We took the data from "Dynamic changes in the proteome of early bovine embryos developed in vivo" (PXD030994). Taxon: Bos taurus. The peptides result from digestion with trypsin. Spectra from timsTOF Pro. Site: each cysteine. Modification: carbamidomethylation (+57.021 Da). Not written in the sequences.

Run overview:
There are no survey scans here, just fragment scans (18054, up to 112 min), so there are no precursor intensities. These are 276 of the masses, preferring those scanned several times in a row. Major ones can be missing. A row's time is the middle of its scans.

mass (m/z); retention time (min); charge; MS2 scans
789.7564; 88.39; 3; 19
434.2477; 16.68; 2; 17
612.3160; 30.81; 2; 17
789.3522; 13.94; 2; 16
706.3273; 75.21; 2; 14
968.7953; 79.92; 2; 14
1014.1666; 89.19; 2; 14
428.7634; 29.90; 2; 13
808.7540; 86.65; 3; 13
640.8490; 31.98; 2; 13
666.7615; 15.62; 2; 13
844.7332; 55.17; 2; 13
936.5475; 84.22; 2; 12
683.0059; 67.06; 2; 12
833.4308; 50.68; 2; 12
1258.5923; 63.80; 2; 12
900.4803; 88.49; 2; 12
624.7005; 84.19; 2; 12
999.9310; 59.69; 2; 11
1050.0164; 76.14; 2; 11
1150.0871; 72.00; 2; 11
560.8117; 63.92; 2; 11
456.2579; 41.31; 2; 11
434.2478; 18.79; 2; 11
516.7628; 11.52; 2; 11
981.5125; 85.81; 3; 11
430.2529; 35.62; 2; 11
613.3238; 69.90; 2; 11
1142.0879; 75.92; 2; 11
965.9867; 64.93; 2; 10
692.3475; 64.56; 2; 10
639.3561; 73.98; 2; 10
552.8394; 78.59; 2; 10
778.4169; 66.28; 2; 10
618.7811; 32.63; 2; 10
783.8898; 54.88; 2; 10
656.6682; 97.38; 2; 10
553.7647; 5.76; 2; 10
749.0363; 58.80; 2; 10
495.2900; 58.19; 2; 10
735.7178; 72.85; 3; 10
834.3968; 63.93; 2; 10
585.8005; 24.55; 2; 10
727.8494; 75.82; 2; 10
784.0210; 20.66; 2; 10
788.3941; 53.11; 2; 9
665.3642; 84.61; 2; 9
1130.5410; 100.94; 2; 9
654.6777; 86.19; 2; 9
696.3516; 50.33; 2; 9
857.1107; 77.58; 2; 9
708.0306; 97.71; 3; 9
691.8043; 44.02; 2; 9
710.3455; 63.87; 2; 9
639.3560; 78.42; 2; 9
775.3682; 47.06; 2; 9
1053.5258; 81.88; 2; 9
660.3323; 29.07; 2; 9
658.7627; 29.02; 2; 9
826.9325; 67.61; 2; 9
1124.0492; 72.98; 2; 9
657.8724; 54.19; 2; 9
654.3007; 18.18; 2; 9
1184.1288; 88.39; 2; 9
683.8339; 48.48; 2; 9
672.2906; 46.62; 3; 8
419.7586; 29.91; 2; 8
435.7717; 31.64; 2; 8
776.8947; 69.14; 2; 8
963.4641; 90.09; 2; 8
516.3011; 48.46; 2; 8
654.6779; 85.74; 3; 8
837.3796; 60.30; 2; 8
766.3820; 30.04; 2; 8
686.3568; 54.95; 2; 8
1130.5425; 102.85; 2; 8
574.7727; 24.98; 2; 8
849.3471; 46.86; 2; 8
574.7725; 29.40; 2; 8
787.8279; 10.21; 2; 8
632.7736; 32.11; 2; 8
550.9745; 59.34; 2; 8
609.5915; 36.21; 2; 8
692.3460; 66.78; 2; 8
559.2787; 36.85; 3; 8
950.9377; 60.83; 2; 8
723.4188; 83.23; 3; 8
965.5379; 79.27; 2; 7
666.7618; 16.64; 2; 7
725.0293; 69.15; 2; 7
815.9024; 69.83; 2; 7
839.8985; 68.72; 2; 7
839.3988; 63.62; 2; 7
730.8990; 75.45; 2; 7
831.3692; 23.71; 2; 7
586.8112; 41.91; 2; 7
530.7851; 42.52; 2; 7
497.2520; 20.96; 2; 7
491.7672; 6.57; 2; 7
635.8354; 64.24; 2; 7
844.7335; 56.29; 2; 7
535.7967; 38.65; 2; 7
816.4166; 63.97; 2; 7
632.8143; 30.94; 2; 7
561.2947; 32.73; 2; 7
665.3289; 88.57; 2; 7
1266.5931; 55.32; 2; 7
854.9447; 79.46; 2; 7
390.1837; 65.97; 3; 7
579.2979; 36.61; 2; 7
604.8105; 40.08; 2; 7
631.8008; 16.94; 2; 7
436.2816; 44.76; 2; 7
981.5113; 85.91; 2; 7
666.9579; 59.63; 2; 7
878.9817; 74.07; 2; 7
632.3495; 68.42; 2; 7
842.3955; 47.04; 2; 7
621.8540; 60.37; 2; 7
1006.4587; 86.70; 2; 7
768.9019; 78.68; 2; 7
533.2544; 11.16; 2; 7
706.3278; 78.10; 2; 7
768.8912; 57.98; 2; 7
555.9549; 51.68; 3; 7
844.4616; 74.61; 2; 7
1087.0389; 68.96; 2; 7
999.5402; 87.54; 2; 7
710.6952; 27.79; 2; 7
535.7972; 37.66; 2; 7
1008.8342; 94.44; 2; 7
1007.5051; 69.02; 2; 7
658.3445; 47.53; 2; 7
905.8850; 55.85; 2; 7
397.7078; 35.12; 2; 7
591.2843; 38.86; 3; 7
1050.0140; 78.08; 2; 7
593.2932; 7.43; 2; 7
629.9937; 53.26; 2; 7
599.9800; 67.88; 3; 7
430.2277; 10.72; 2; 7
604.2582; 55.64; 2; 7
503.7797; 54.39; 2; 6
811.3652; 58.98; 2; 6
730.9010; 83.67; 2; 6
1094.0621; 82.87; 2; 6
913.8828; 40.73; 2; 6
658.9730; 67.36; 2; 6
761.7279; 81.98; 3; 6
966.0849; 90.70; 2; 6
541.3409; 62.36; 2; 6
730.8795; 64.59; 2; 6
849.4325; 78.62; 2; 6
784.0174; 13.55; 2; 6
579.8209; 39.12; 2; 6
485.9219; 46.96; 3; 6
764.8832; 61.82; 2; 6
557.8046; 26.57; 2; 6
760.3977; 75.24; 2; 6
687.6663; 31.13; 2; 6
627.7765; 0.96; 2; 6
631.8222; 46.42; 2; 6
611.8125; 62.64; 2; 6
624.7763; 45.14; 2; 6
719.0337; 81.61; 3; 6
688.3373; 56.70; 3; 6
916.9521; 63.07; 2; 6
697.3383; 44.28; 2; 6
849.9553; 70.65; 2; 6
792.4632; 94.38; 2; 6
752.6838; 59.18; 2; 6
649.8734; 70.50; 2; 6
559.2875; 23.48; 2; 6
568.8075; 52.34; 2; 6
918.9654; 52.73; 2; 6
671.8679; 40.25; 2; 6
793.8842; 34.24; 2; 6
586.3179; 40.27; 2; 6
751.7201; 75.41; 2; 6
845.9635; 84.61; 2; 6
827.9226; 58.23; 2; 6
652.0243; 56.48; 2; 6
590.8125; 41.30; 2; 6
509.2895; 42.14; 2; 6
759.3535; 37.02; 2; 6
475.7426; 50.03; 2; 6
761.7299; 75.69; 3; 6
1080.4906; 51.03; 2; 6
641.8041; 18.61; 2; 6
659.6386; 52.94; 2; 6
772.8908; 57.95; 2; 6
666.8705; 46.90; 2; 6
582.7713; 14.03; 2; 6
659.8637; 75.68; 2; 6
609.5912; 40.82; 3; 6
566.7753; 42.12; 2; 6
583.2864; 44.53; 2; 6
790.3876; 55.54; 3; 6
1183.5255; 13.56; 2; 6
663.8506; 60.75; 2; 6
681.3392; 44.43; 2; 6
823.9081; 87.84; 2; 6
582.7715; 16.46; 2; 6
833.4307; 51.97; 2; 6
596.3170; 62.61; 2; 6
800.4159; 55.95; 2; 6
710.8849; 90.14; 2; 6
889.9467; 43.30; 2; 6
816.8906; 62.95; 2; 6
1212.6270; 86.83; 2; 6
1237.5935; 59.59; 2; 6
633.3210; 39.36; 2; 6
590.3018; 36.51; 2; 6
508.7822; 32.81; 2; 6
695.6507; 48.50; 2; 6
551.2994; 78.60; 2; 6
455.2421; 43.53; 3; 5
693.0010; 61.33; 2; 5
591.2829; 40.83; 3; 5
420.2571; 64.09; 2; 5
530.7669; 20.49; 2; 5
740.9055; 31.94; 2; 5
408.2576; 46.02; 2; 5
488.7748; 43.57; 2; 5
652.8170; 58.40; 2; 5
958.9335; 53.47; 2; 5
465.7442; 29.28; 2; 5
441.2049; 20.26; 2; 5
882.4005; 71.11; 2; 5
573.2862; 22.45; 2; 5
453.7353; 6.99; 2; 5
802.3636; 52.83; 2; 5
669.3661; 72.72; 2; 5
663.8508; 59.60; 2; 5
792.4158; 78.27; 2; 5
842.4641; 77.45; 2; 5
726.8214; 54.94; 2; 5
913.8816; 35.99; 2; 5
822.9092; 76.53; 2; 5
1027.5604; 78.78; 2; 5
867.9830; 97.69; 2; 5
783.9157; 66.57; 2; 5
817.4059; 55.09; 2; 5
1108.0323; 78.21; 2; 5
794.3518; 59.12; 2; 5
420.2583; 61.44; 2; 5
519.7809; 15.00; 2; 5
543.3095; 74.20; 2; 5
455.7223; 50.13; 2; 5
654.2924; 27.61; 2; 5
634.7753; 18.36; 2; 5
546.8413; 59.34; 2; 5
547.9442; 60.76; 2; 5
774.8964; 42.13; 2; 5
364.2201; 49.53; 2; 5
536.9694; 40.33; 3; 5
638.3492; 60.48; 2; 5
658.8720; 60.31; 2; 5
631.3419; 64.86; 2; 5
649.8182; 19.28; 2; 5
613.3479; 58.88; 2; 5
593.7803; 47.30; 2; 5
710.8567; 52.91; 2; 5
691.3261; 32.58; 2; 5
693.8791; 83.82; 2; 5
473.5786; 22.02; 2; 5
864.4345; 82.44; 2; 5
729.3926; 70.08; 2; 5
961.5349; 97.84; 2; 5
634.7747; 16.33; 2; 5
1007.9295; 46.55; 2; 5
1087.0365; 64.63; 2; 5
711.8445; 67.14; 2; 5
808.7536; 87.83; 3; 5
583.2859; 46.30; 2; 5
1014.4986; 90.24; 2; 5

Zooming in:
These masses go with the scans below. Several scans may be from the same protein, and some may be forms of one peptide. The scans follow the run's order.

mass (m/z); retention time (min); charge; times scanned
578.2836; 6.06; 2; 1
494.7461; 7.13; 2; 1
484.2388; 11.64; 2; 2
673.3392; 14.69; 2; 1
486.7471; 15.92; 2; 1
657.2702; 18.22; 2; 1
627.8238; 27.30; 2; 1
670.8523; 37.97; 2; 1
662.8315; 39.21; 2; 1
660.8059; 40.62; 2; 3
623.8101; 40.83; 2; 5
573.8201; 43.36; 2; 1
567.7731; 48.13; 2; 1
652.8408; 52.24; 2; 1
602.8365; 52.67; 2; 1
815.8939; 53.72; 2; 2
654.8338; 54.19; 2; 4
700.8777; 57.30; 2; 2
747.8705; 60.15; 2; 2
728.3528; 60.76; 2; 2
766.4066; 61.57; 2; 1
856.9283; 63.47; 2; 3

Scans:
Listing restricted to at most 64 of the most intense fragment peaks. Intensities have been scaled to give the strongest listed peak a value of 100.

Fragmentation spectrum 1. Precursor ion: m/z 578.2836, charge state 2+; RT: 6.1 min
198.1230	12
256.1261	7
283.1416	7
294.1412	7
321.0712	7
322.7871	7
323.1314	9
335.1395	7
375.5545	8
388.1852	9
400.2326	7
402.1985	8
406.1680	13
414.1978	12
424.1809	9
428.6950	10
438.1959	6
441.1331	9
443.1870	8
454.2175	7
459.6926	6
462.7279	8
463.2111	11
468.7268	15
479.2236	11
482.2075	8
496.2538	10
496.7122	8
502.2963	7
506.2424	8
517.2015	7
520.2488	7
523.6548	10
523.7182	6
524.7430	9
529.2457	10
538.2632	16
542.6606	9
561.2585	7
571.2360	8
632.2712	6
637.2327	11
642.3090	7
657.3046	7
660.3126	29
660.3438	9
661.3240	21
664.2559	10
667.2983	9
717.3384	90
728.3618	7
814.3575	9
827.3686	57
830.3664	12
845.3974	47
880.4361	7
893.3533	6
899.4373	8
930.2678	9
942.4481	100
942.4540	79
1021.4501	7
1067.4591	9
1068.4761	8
Candidate sequences:
  VNPQGPGTEEK - confident
Source protein: Glypican-1 (GPC1, G3X745)
Labelled peaks: 506.2424 y4, 660.3126 y6, 717.3384 y7, 845.3974 y8, 942.4540 y9, 496.2538 b5, 642.3090 y6-H2O, 414.1978 y8-H2O(2+), 462.7279 y9-H2O(2+), 463.2111 y9-NH3(2+), 294.1412 b3-NH3, 479.2236 b5-NH3, 256.1261 int. PGT, 283.1416 int. PQG, 538.2632 int. PQGPGT

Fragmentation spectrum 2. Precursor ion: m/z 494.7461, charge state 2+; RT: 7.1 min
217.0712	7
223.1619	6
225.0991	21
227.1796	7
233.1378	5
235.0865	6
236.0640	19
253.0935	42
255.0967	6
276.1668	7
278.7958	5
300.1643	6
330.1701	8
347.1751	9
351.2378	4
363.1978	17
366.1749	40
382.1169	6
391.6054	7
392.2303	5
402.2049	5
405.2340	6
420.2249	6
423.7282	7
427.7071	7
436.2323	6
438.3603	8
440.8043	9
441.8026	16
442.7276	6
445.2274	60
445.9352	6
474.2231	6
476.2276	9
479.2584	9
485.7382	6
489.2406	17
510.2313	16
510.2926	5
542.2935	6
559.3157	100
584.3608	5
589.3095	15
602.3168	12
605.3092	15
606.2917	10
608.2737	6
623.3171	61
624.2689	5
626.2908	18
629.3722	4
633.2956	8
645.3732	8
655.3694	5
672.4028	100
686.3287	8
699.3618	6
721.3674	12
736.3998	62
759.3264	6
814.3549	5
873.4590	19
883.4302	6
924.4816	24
Candidate sequences:
  DHLLM[+15.9949]STR - confident
Source protein: Lipocalin 15 (LCN15, A0AAA9T3V5)
Labelled peaks: 276.1668 y2, 363.1978 y3, 510.2313 y4, 623.3171 y5, 736.3998 y6, 873.4590 y7, 253.0935 b2, 366.1749 b3, 479.2584 b4, 626.2908 b5, 559.3157 y5-CH4SO, 605.3092 y5-H2O, 606.2917 y5-NH3, 672.4028 y6-CH4SO, 235.0865 b2-H2O, 225.0991 a2, 485.7382 precursor-H2O(2+)

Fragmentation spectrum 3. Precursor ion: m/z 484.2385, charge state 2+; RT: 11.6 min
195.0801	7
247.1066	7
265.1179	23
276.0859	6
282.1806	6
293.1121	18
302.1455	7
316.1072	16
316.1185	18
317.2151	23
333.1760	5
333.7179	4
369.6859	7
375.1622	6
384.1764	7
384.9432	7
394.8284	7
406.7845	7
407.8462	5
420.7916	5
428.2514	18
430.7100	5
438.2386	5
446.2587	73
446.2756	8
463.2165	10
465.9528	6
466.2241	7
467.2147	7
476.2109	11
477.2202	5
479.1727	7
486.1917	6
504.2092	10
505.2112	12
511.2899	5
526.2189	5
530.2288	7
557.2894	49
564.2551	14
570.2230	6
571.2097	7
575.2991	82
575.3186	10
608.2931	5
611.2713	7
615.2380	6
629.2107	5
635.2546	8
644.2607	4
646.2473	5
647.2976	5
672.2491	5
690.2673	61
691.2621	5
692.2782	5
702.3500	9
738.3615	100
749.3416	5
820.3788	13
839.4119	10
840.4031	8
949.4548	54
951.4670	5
Candidate sequences:
  QTYEEGLK - confident
Source protein: Stress-induced-phosphoprotein 1 (STIP1, Q3ZBZ8)
Labelled peaks: 317.2151 y3, 446.2587 y4, 575.2991 y5, 738.3615 y6, 369.6859 y6(2+), 839.4119 y7, 428.2514 y4-H2O, 557.2894 y5-H2O, 375.1622 b3-H2O, 504.2092 b4-H2O, 690.2673 b6-H2O, 691.2621 b6-NH3, 247.1066 int. TY-H2O, 265.1179 int. TY, 293.1121 int. YE, 479.1727 int. YEEG

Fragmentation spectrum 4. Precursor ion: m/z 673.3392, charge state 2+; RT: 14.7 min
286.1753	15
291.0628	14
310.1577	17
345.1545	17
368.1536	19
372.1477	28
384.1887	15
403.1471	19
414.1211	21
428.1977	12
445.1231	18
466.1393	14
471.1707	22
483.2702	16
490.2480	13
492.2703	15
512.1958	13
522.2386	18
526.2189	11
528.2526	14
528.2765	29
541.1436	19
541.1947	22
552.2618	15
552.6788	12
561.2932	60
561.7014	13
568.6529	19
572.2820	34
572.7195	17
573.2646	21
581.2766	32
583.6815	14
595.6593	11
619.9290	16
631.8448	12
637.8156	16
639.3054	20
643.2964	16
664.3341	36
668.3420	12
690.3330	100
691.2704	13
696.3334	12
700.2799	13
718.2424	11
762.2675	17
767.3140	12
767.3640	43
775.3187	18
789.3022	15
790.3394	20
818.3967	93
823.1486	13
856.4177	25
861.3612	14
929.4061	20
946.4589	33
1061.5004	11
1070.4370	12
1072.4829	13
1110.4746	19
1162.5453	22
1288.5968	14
Candidate sequences:
  ALTNQQEASVER - confident
Source protein: Dynactin subunit 1 (DCTN1, A0A3Q1LJA4)
Labelled peaks: 561.2932 y5, 690.3330 y6, 818.3967 y7, 946.4589 y8, 581.2766 y10(2+), 637.8156 y11(2+), 286.1753 b3, 528.2765 b5, 856.4177 b8, 522.2386 y9-NH3(2+), 572.2820 y10-H2O(2+), 639.3054 b6-NH3, 767.3640 b7-H2O, 664.3341 precursor-H2O(2+)

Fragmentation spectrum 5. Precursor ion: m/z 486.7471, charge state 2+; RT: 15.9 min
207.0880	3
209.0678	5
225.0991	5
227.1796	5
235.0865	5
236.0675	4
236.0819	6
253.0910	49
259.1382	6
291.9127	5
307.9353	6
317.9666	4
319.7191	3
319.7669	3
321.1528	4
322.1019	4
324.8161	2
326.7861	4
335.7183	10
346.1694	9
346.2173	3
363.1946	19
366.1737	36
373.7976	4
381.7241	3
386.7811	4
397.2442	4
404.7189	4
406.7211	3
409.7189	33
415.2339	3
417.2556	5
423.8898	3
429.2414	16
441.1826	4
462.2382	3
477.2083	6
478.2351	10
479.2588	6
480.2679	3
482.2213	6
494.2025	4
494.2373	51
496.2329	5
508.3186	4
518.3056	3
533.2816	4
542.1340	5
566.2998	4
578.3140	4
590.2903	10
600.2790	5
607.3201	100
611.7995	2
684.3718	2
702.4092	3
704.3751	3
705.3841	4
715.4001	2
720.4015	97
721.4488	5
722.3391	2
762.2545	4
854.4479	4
Against scan 2, this peptide measures about 16.00 Da lighter. Recurring here: scan 2's b2, b3, b4 and y3. Shifted by that mass: that scan's y4 to 494.2373, y5 to 607.3201, y6 to 720.4015.
Candidate sequences:
  DHLLMSTR - confident
Source protein: Lipocalin 15 (LCN15, A0AAA9T3V5)
Labelled peaks: 363.1946 y3, 494.2373 y4, 607.3201 y5, 720.4015 y6, 253.0910 b2, 366.1737 b3, 479.2588 b4, 259.1382 y2-NH3, 346.1694 y3-NH3, 477.2083 y4-NH3, 590.2903 y5-NH3, 225.0991 a2, 478.2351 precursor-NH3(2+)

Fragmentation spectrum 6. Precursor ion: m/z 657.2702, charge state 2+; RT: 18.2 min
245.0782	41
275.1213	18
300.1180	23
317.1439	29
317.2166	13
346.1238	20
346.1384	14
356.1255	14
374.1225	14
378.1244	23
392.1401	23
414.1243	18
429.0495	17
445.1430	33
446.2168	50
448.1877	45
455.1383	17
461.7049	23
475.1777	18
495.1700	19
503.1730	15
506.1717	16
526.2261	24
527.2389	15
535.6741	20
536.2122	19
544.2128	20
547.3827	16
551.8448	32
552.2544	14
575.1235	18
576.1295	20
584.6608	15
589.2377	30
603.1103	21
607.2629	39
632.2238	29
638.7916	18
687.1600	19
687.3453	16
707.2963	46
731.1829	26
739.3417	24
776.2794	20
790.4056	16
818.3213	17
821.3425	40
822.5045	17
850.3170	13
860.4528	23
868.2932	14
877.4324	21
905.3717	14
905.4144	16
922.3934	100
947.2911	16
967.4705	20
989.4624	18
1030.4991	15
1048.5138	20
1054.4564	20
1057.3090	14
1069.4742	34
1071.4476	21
Candidate sequences:
  DEFTNTCPSDK - confident
Source protein: Chloride intracellular channel protein 4 (CLIC4, Q9XSA7)
Labelled peaks: 446.2168 y4, 707.2963 y6, 821.3425 y7, 922.3934 y8, 461.7049 y8(2+), 1069.4742 y9, 245.0782 b2, 392.1401 b3, 589.2377 y5-NH3, 905.3717 y8-NH3, 526.2261 y9-H2O(2+), 475.1777 b4-H2O, 850.3170 b7-H2O, 300.1180 int. PSD, 317.1439 int. TNT

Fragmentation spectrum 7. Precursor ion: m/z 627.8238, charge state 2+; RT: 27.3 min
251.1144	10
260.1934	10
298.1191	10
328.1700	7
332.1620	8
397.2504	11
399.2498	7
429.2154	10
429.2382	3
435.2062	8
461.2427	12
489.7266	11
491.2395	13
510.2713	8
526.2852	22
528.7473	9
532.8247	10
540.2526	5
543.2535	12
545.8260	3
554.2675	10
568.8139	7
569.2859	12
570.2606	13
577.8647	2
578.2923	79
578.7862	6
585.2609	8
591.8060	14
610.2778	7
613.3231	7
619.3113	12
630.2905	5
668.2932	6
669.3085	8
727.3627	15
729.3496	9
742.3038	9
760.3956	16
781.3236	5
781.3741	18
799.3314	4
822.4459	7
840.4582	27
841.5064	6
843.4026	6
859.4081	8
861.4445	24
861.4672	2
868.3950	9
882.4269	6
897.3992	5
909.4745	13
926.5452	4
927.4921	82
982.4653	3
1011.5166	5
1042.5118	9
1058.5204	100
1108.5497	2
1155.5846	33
Candidate sequences:
  VPMSLNSEHLK - confident
Source protein: BPI fold-containing family B member 1 (BPIFB1, Q8SPF8)
Labelled peaks: 260.1934 y2, 397.2504 y3, 526.2852 y4, 613.3231 y5, 727.3627 y6, 840.4582 y7, 927.4921 y8, 1058.5204 y9, 1155.5846 y10, 578.2923 y10(2+), 328.1700 b3, 729.3496 b7, 1108.5497 b10, 822.4459 y7-H2O, 909.4745 y8-H2O, 569.2859 y10-H2O(2+), 510.2713 b5-H2O, 489.7266 b9-NH3(2+), 619.3113 precursor-NH3(2+), 332.1620 int. MSL, 429.2154 int. PMSL, 543.2535 int. PMSLN, 630.2905 int. PMSLNS

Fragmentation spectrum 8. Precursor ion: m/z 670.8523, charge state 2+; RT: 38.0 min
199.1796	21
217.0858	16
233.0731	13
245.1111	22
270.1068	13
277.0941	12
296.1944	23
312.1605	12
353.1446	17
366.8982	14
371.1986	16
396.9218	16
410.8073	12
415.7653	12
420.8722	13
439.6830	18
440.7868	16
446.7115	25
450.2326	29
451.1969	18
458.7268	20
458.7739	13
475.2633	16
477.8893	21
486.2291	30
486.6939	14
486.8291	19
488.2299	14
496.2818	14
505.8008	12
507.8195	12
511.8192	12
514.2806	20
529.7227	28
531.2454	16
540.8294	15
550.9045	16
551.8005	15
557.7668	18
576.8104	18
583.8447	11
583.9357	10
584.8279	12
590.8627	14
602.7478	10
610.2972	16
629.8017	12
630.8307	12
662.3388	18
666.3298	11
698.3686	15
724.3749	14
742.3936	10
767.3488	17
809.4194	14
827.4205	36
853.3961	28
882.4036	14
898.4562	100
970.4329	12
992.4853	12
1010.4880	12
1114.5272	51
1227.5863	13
Candidate sequences:
  LLSEAEVLDHSK - confident
Source protein: Protein O-linked-mannose beta-1,2-N-acetylglucosaminyltransferase 1 (POMGNT1, Q5EAB6)
Labelled peaks: 371.1986 y3, 486.2291 y4, 698.3686 y6, 827.4205 y7, 898.4562 y8, 1114.5272 y10, 557.7668 y10(2+), 514.2806 b5, 742.3936 b7, 809.4194 y7-H2O, 296.1944 b3-H2O, 724.3749 b7-H2O, 199.1796 a2, 662.3388 precursor-NH3(2+)

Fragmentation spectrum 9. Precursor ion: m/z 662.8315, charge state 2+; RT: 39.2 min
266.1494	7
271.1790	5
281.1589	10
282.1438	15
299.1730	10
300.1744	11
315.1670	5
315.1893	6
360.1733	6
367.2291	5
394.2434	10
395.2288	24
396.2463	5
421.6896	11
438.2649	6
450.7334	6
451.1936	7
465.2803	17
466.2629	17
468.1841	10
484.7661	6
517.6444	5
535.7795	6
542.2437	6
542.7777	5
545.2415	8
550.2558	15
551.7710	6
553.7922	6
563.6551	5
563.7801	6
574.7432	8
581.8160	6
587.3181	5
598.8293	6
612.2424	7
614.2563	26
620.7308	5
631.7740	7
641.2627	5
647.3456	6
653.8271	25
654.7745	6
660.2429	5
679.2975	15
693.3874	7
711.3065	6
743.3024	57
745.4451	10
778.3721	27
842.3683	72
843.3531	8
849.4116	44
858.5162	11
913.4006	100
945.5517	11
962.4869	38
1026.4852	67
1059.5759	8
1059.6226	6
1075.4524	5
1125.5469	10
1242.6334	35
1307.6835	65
Candidate sequences:
  QAVLAVEYM[+15.9949]ER - confident
Source protein: Matrilin-4 (MATN4, A0AAA9SCN4)
Labelled peaks: 451.1936 y3, 614.2563 y4, 743.3024 y5, 842.3683 y6, 421.6896 y6(2+), 913.4006 y7, 1026.4852 y8, 1125.5469 y9, 299.1730 b3, 550.2558 y4-CH4SO, 679.2975 y5-CH4SO, 778.3721 y6-CH4SO, 962.4869 y8-CH4SO, 281.1589 b3-H2O, 282.1438 b3-NH3, 394.2434 b4-H2O, 395.2288 b4-NH3, 465.2803 b5-H2O, 466.2629 b5-NH3, 693.3874 b7-H2O, 271.1790 a3, 653.8271 precursor-H2O(2+)

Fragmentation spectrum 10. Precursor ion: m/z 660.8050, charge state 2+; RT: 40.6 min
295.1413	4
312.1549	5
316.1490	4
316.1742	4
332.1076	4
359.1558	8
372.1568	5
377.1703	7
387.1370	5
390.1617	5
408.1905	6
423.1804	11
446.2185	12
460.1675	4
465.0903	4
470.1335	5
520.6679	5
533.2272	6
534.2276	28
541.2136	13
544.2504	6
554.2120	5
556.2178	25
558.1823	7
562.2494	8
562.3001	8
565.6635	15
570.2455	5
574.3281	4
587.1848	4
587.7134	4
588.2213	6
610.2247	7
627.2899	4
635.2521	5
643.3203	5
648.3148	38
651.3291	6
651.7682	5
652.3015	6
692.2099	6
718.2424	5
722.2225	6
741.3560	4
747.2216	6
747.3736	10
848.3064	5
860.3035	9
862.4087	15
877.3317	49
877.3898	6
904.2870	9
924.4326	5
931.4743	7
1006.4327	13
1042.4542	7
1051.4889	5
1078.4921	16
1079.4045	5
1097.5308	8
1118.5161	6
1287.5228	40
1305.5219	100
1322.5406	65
Candidate sequences:
  ELSEDVLSADDK - probable
Source protein: Tetratricopeptide repeat domain 19 (TTC19, A0AAA9SNM2)
Labelled peaks: 377.1703 y3, 648.3148 y6, 747.3736 y7, 862.4087 y8, 1078.4921 y10, 359.1558 y3-H2O, 316.1490 y6-NH3(2+), 312.1549 b3-H2O, 556.2178 b5-H2O, 652.3015 precursor-NH3(2+)

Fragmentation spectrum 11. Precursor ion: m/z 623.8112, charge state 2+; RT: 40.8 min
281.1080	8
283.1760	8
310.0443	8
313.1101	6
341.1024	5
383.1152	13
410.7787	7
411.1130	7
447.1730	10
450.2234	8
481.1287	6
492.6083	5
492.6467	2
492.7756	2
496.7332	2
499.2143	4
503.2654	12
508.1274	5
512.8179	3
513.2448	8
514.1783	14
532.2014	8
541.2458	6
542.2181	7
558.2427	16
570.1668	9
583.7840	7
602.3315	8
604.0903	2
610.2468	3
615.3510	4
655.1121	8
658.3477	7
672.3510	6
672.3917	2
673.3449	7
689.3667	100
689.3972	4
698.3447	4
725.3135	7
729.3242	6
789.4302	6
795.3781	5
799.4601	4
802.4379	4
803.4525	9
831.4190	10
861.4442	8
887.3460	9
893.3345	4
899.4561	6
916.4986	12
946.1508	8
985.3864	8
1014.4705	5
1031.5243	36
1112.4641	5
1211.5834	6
Candidate sequences:
  SQDNISVWAAR - confident
Source protein: Matrilin-4 (MATN4, A0AAA9SCN4)
Labelled peaks: 503.2654 y4, 602.3315 y5, 689.3667 y6, 802.4379 y7, 916.4986 y8, 1031.5243 y9, 558.2427 b5, 672.3510 y6-NH3, 899.4561 y8-NH3, 1014.4705 y9-NH3, 313.1101 b3-H2O

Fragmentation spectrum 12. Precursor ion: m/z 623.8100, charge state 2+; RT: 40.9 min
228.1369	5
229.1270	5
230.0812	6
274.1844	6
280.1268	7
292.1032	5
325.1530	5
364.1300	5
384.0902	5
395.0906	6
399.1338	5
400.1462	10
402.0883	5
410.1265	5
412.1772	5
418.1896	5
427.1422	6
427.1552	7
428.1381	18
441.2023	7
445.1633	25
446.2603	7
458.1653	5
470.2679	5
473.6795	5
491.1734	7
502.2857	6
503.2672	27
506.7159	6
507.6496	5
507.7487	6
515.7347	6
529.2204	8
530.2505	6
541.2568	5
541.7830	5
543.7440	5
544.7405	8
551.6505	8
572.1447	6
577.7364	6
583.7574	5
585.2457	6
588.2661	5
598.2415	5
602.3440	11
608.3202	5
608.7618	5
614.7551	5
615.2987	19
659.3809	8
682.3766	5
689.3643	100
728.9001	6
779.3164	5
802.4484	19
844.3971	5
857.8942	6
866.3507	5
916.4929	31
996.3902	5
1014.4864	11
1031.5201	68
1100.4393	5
Same precursor as scan 11 and at about the same time. Recurring here: that scan's y4, y5, y6, y7, y8 and y9.
Candidate sequences:
  SQDNISVWAAR - confident
Source protein: Matrilin-4 (MATN4, A0AAA9SCN4)
Labelled peaks: 503.2672 y4, 602.3440 y5, 689.3643 y6, 802.4484 y7, 916.4929 y8, 1031.5201 y9, 445.1633 b4, 229.1270 y2-NH3, 1014.4864 y9-NH3, 507.7487 y9-NH3(2+), 427.1552 b4-H2O, 428.1381 b4-NH3, 615.2987 precursor-NH3(2+)

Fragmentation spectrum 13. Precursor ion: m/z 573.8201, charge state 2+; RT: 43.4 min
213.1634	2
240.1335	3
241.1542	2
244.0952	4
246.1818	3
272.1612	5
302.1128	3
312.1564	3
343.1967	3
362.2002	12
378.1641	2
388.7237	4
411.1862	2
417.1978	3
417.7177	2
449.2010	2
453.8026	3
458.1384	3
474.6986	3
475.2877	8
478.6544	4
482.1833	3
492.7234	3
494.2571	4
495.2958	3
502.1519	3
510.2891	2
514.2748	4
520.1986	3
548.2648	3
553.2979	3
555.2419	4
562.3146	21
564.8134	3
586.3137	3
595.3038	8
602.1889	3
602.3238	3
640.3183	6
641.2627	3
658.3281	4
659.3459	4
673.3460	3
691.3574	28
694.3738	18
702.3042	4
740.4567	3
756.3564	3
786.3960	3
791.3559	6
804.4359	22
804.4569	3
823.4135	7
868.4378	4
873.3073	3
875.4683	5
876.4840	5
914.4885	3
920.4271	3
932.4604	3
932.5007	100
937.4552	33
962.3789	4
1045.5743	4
Candidate sequences:
  TLGALESLSQK - confident
Source protein: Matrilin-4 (MATN4, A0AAA9SCN4)
Labelled peaks: 362.2002 y3, 475.2877 y4, 562.3146 y5, 691.3574 y6, 804.4359 y7, 875.4683 y8, 932.5007 y9, 1045.5743 y10, 272.1612 b3, 343.1967 b4, 673.3460 y6-H2O, 914.4885 y9-H2O, 564.8134 precursor-H2O(2+), 417.1978 int. ESLS

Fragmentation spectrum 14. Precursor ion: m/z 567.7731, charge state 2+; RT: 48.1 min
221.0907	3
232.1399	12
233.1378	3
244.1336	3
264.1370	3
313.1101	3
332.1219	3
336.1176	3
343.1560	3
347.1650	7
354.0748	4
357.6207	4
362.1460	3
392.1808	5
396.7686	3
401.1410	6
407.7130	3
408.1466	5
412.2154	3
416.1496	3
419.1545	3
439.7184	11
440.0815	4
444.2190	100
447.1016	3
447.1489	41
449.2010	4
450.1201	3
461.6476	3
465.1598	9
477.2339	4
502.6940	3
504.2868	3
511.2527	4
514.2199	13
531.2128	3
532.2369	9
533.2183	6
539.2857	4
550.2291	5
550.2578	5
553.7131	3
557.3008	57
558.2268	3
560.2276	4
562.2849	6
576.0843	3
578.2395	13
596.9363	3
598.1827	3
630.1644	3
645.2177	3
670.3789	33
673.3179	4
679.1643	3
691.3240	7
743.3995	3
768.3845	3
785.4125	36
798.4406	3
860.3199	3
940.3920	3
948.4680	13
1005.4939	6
Candidate sequences:
  EGYDLLPDGR - confident
Source protein: Matrilin-4 (MATN4, A0AAA9SCN4)
Labelled peaks: 232.1399 y2, 347.1650 y3, 444.2190 y4, 557.3008 y5, 670.3789 y6, 785.4125 y7, 948.4680 y8, 1005.4939 y9, 465.1598 b4, 578.2395 b5, 691.3240 b6, 539.2857 y5-H2O, 768.3845 y7-NH3, 332.1219 b3-H2O, 447.1489 b4-H2O, 560.2276 b5-H2O, 673.3179 b6-H2O, 221.0907 int. GY, 336.1176 int. GYD, 392.1808 int. YDL, 449.2010 int. GYDL

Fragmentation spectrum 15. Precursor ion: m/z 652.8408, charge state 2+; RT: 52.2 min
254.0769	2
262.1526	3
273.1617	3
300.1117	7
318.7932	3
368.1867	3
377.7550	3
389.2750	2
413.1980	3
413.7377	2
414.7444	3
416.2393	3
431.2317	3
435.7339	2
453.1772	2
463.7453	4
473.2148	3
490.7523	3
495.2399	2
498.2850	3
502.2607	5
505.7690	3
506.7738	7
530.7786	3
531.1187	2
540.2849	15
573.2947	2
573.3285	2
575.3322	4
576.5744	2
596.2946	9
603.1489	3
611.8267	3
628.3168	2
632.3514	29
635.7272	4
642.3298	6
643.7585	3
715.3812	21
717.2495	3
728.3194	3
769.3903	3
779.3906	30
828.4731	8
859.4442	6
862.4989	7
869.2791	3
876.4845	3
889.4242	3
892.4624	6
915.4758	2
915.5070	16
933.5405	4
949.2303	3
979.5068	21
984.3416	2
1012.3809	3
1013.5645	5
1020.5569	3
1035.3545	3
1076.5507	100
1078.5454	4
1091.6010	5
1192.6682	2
Candidate sequences:
  IDPSIM[+15.9949]GGMIVR - confident
Source protein: ATP synthase peripheral stalk subunit OSCP, mitochondrial (ATP5PO, P13621)
Labelled peaks: 575.3322 y5, 632.3514 y6, 779.3906 y7, 892.4624 y8, 979.5068 y9, 1076.5507 y10, 596.2946 y11(2+), 413.1980 b4, 828.4731 y8-CH4SO, 915.5070 y9-CH4SO

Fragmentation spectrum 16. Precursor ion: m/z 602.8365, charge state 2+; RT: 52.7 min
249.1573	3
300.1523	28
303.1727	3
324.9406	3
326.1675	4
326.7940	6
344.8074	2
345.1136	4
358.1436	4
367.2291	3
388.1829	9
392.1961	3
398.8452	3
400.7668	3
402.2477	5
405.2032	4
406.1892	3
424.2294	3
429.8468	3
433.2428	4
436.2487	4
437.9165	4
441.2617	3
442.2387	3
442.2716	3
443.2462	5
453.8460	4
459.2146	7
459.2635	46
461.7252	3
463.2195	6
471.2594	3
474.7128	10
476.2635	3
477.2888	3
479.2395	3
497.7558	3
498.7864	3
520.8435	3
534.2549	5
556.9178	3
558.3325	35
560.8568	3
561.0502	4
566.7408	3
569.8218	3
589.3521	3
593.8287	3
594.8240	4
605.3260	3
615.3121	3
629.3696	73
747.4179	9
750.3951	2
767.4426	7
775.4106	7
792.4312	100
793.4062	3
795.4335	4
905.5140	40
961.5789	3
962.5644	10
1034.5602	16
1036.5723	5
Candidate sequences:
  GIEIYAVGVQR - confident
Source protein: Matrilin-4 (MATN4, A0AAA9SCN4)
Labelled peaks: 303.1727 y2, 402.2477 y3, 459.2635 y4, 558.3325 y5, 629.3696 y6, 792.4312 y7, 905.5140 y8, 1034.5602 y9, 300.1523 b3, 442.2387 y4-NH3, 775.4106 y7-NH3, 593.8287 precursor-H2O(2+)

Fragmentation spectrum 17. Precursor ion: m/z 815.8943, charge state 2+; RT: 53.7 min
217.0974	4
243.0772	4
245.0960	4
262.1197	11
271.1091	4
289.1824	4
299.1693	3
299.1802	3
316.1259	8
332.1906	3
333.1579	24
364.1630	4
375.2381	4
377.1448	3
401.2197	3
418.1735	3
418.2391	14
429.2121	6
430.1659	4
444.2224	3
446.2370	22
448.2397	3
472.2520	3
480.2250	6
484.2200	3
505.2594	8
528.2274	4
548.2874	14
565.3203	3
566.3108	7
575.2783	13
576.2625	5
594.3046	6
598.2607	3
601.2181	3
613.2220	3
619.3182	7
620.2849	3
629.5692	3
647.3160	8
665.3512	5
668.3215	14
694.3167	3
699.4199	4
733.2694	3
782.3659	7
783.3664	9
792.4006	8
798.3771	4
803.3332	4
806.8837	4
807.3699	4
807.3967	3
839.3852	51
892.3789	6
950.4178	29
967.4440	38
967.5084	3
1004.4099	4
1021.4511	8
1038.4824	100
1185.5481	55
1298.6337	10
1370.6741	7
Candidate sequences:
  FNALFAQGNYSEAAK - confident
Source protein: Clathrin heavy chain 1 (CLTC, P49951)
Labelled peaks: 289.1824 y3, 505.2594 y5, 668.3215 y6, 782.3659 y7, 839.3852 y8, 967.4440 y9, 484.2200 y9(2+), 1038.4824 y10, 1185.5481 y11, 1298.6337 y12, 262.1197 b2, 333.1579 b3, 446.2370 b4, 792.4006 b7, 950.4178 y9-NH3, 1021.4511 y10-NH3, 316.1259 b3-NH3, 429.2121 b4-NH3, 647.3160 b6-NH3, 806.8837 precursor-H2O(2+), 299.1693 int. NAL

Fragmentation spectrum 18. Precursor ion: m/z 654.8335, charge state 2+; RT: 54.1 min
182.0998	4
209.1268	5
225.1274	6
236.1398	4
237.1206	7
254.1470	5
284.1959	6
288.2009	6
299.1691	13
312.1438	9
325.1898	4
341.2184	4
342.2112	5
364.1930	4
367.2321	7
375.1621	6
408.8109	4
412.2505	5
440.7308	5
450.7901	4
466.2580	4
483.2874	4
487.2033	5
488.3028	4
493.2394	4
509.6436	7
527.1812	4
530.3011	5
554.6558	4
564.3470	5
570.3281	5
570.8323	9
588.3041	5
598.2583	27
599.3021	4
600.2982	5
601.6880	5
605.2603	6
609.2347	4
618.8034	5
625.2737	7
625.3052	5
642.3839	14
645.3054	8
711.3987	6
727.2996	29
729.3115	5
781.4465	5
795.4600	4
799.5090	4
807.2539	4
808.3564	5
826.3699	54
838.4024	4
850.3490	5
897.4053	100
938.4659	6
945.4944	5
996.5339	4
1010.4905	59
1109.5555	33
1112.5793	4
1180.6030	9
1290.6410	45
Compared with scan 9, this peptide measures about 16.00 Da lighter. Shared peaks include scan 9's b3. Moved by the same mass: scan 9's y4 to 598.2583, y5 to 727.2996, y6 to 826.3699, y7 to 897.4053, y8 to 1010.4905.
Candidate sequences:
  QAVLAVEYMER - confident
Source protein: Matrilin-4 (MATN4, A0AAA9SCN4)
Labelled peaks: 598.2583 y4, 727.2996 y5, 826.3699 y6, 897.4053 y7, 1010.4905 y8, 1109.5555 y9, 1180.6030 y10, 299.1691 b3, 412.2505 b4, 483.2874 b5, 711.3987 b7, 808.3564 y6-H2O, 466.2580 b5-NH3, 564.3470 b6-H2O, 284.1959 int. AVL

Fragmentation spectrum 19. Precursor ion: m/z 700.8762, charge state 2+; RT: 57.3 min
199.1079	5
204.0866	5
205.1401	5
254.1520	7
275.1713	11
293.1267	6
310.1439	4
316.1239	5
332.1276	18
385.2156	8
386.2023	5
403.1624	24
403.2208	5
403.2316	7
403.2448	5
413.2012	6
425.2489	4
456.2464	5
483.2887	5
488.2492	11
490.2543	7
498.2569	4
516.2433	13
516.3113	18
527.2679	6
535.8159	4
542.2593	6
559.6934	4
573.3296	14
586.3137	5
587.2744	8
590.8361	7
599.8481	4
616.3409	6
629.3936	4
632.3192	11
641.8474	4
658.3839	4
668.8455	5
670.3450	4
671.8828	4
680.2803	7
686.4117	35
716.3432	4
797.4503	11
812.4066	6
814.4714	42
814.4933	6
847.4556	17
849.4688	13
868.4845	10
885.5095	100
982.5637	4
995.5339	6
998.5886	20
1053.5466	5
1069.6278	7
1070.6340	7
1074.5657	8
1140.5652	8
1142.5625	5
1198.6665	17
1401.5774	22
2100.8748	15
Candidate sequences:
  MAEAIAQGLIQAGK - confident
Source protein: Pyrroline-5-carboxylate reductase 3 (PYCR3, Q58D08)
Labelled peaks: 275.1713 y3, 403.2316 y4, 516.3113 y5, 629.3936 y6, 686.4117 y7, 814.4714 y8, 885.5095 y9, 998.5886 y10, 1069.6278 y11, 1198.6665 y12, 599.8481 y12(2+), 332.1276 b3, 403.1624 b4, 516.2433 b5, 587.2744 b6, 385.2156 y4-H2O, 386.2023 y4-NH3, 797.4503 y8-NH3, 868.4845 y9-NH3, 590.8361 y12-H2O(2+), 488.2492 a5, 1070.6340 y11 M+1

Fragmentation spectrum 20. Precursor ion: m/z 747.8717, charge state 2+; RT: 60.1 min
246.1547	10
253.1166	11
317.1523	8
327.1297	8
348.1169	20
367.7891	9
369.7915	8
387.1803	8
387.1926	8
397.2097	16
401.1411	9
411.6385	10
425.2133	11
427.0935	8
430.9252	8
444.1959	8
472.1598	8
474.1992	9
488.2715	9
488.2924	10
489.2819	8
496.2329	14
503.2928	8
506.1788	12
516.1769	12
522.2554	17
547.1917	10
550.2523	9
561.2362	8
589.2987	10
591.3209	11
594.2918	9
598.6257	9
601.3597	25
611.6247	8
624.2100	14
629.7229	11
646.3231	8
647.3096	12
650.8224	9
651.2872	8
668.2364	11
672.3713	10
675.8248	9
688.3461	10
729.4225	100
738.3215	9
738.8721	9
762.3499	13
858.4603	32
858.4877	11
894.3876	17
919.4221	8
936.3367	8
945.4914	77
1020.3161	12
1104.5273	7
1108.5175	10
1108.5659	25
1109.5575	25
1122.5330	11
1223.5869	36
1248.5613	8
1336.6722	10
Candidate sequences:
  SAIDYSEGALLEAR - confident
Source protein: Cysteine--tRNA ligase, mitochondrial (CARS2, Q2KIF8)
Labelled peaks: 246.1547 y2, 488.2924 y4, 601.3597 y5, 729.4225 y7, 858.4603 y8, 945.4914 y9, 1108.5659 y10, 1223.5869 y11, 1336.6722 y12, 387.1926 b4, 550.2523 b5, 894.3876 b9, 522.2554 a5, 738.8721 precursor-H2O(2+)

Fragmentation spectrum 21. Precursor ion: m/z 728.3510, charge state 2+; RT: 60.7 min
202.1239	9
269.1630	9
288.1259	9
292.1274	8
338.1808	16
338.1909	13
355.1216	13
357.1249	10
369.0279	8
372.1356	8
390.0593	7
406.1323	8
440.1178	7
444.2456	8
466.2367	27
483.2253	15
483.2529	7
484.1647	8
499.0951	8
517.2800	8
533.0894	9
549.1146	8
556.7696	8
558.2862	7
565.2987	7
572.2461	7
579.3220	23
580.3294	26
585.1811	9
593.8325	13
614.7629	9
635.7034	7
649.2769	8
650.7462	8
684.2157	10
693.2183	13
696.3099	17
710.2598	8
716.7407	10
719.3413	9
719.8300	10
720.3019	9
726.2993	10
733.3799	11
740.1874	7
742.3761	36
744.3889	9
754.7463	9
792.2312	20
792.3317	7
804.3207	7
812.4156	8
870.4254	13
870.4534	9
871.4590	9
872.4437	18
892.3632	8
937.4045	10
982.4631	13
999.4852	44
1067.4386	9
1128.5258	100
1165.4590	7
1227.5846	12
Candidate sequences:
  DLVEEQYLQYR - confident
Source protein: MAGE domain-containing protein (LOC508073, G3MYS0)
Labelled peaks: 338.1808 y2, 466.2367 y3, 579.3220 y4, 742.3761 y5, 870.4534 y6, 999.4852 y7, 1128.5258 y8, 1227.5846 y9, 982.4631 y7-NH3, 696.3099 b6-H2O, 719.3413 precursor-H2O(2+), 871.4590 y6 M+1

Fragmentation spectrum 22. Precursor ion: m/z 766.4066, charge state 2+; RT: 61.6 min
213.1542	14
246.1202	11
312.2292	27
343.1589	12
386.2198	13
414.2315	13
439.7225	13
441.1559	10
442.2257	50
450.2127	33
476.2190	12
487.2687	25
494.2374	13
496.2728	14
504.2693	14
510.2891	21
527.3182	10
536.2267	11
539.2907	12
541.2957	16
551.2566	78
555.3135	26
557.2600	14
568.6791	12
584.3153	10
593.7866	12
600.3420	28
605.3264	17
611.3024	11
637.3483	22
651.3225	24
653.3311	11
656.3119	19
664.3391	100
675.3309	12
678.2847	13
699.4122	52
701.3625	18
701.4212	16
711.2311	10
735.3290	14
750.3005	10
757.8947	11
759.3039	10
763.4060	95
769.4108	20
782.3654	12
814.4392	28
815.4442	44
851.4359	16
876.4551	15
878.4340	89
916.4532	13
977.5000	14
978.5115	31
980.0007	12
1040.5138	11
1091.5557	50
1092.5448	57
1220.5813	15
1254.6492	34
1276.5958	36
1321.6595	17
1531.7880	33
Candidate sequences:
  LVVENVDVLTQM[+15.9949]R - confident
Source protein: Nck-associated protein 1 (NCKAP1, A0A3Q1MWL3)
Labelled peaks: 450.2127 y3, 551.2566 y4, 664.3391 y5, 763.4060 y6, 878.4340 y7, 439.7225 y7(2+), 977.5000 y8, 1091.5557 y9, 1220.5813 y10, 312.2292 b3, 555.3135 b5, 769.4108 b7, 600.3420 y5-CH4SO, 699.4122 y6-CH4SO, 814.4392 y7-CH4SO, 651.3225 y11-H2O(2+), 701.3625 y12-NH3(2+), 637.3483 b6-NH3, 851.4359 b8-NH3, 527.3182 a5, 757.8947 precursor-NH3(2+), 343.1589 int. VEN, 442.2257 int. VVEN

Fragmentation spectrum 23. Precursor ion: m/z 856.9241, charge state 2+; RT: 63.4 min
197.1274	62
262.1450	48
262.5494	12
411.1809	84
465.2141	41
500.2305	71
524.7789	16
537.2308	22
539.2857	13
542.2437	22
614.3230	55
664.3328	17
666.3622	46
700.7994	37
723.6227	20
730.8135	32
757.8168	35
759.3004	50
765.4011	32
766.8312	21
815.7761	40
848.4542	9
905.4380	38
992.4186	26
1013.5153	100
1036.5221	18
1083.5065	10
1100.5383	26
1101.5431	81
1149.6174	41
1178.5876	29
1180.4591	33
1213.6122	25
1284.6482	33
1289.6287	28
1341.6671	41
Candidate sequences:
  ELEGALSTM[+15.9949]VQLYSR - probable
Source protein: Lipocalin 15 (LCN15, A0AAA9T3V5)
Labelled peaks: 262.1450 y2, 666.3622 y5, 1013.5153 y8, 1100.5383 y9, 1213.6122 y10, 1284.6482 y11, 1341.6671 y12, 500.2305 b5, 848.4542 y7-CH4SO, 1083.5065 y9-NH3, 1149.6174 y10-CH4SO, 411.1809 b4-H2O

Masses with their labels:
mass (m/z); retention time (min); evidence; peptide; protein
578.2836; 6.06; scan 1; VNPQGPGTEEK; GPC1
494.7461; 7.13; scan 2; DHLLM[+15.9949]STR; LCN15
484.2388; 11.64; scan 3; QTYEEGLK; STIP1
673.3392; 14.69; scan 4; ALTNQQEASVER; DCTN1
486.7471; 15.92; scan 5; DHLLMSTR; LCN15
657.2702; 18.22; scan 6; DEFTNTCPSDK; CLIC4
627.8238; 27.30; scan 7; VPMSLNSEHLK; BPIFB1
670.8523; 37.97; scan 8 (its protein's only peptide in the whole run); LLSEAEVLDHSK; POMGNT1 (rests on one peptide)
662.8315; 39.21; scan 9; QAVLAVEYM[+15.9949]ER; MATN4
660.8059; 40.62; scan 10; ELSEDVLSADDK; TTC19
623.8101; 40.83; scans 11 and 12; SQDNISVWAAR; MATN4
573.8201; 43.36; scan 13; TLGALESLSQK; MATN4
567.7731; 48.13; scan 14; EGYDLLPDGR; MATN4
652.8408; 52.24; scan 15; IDPSIM[+15.9949]GGMIVR; ATP5PO
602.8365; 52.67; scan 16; GIEIYAVGVQR; MATN4
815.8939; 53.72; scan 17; FNALFAQGNYSEAAK; CLTC
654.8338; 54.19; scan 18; QAVLAVEYMER; MATN4
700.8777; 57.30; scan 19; MAEAIAQGLIQAGK; PYCR3
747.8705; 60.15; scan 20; SAIDYSEGALLEAR; CARS2
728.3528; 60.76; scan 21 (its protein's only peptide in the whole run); DLVEEQYLQYR; MAGE domain-containing protein (G3MYS0) (rests on one peptide)
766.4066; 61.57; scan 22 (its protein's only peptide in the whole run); LVVENVDVLTQM[+15.9949]R; NCKAP1 (rests on one peptide)
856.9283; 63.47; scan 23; ELEGALSTM[+15.9949]VQLYSR; LCN15

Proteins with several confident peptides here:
- Scans 2, 5 and 23: 2 peptides of Lipocalin 15 (LCN15, A0AAA9T3V5). These scans cover residues 54-61 and 127-141 of its 184 residues.
- Scans 9, 11, 12, 13, 14, 16 and 18: 5 peptides of Matrilin-4 (MATN4, A0AAA9SCN4). These scans cover residues 165-175, 325-334, 451-461, 502-512 and 593-603 of its 622 residues.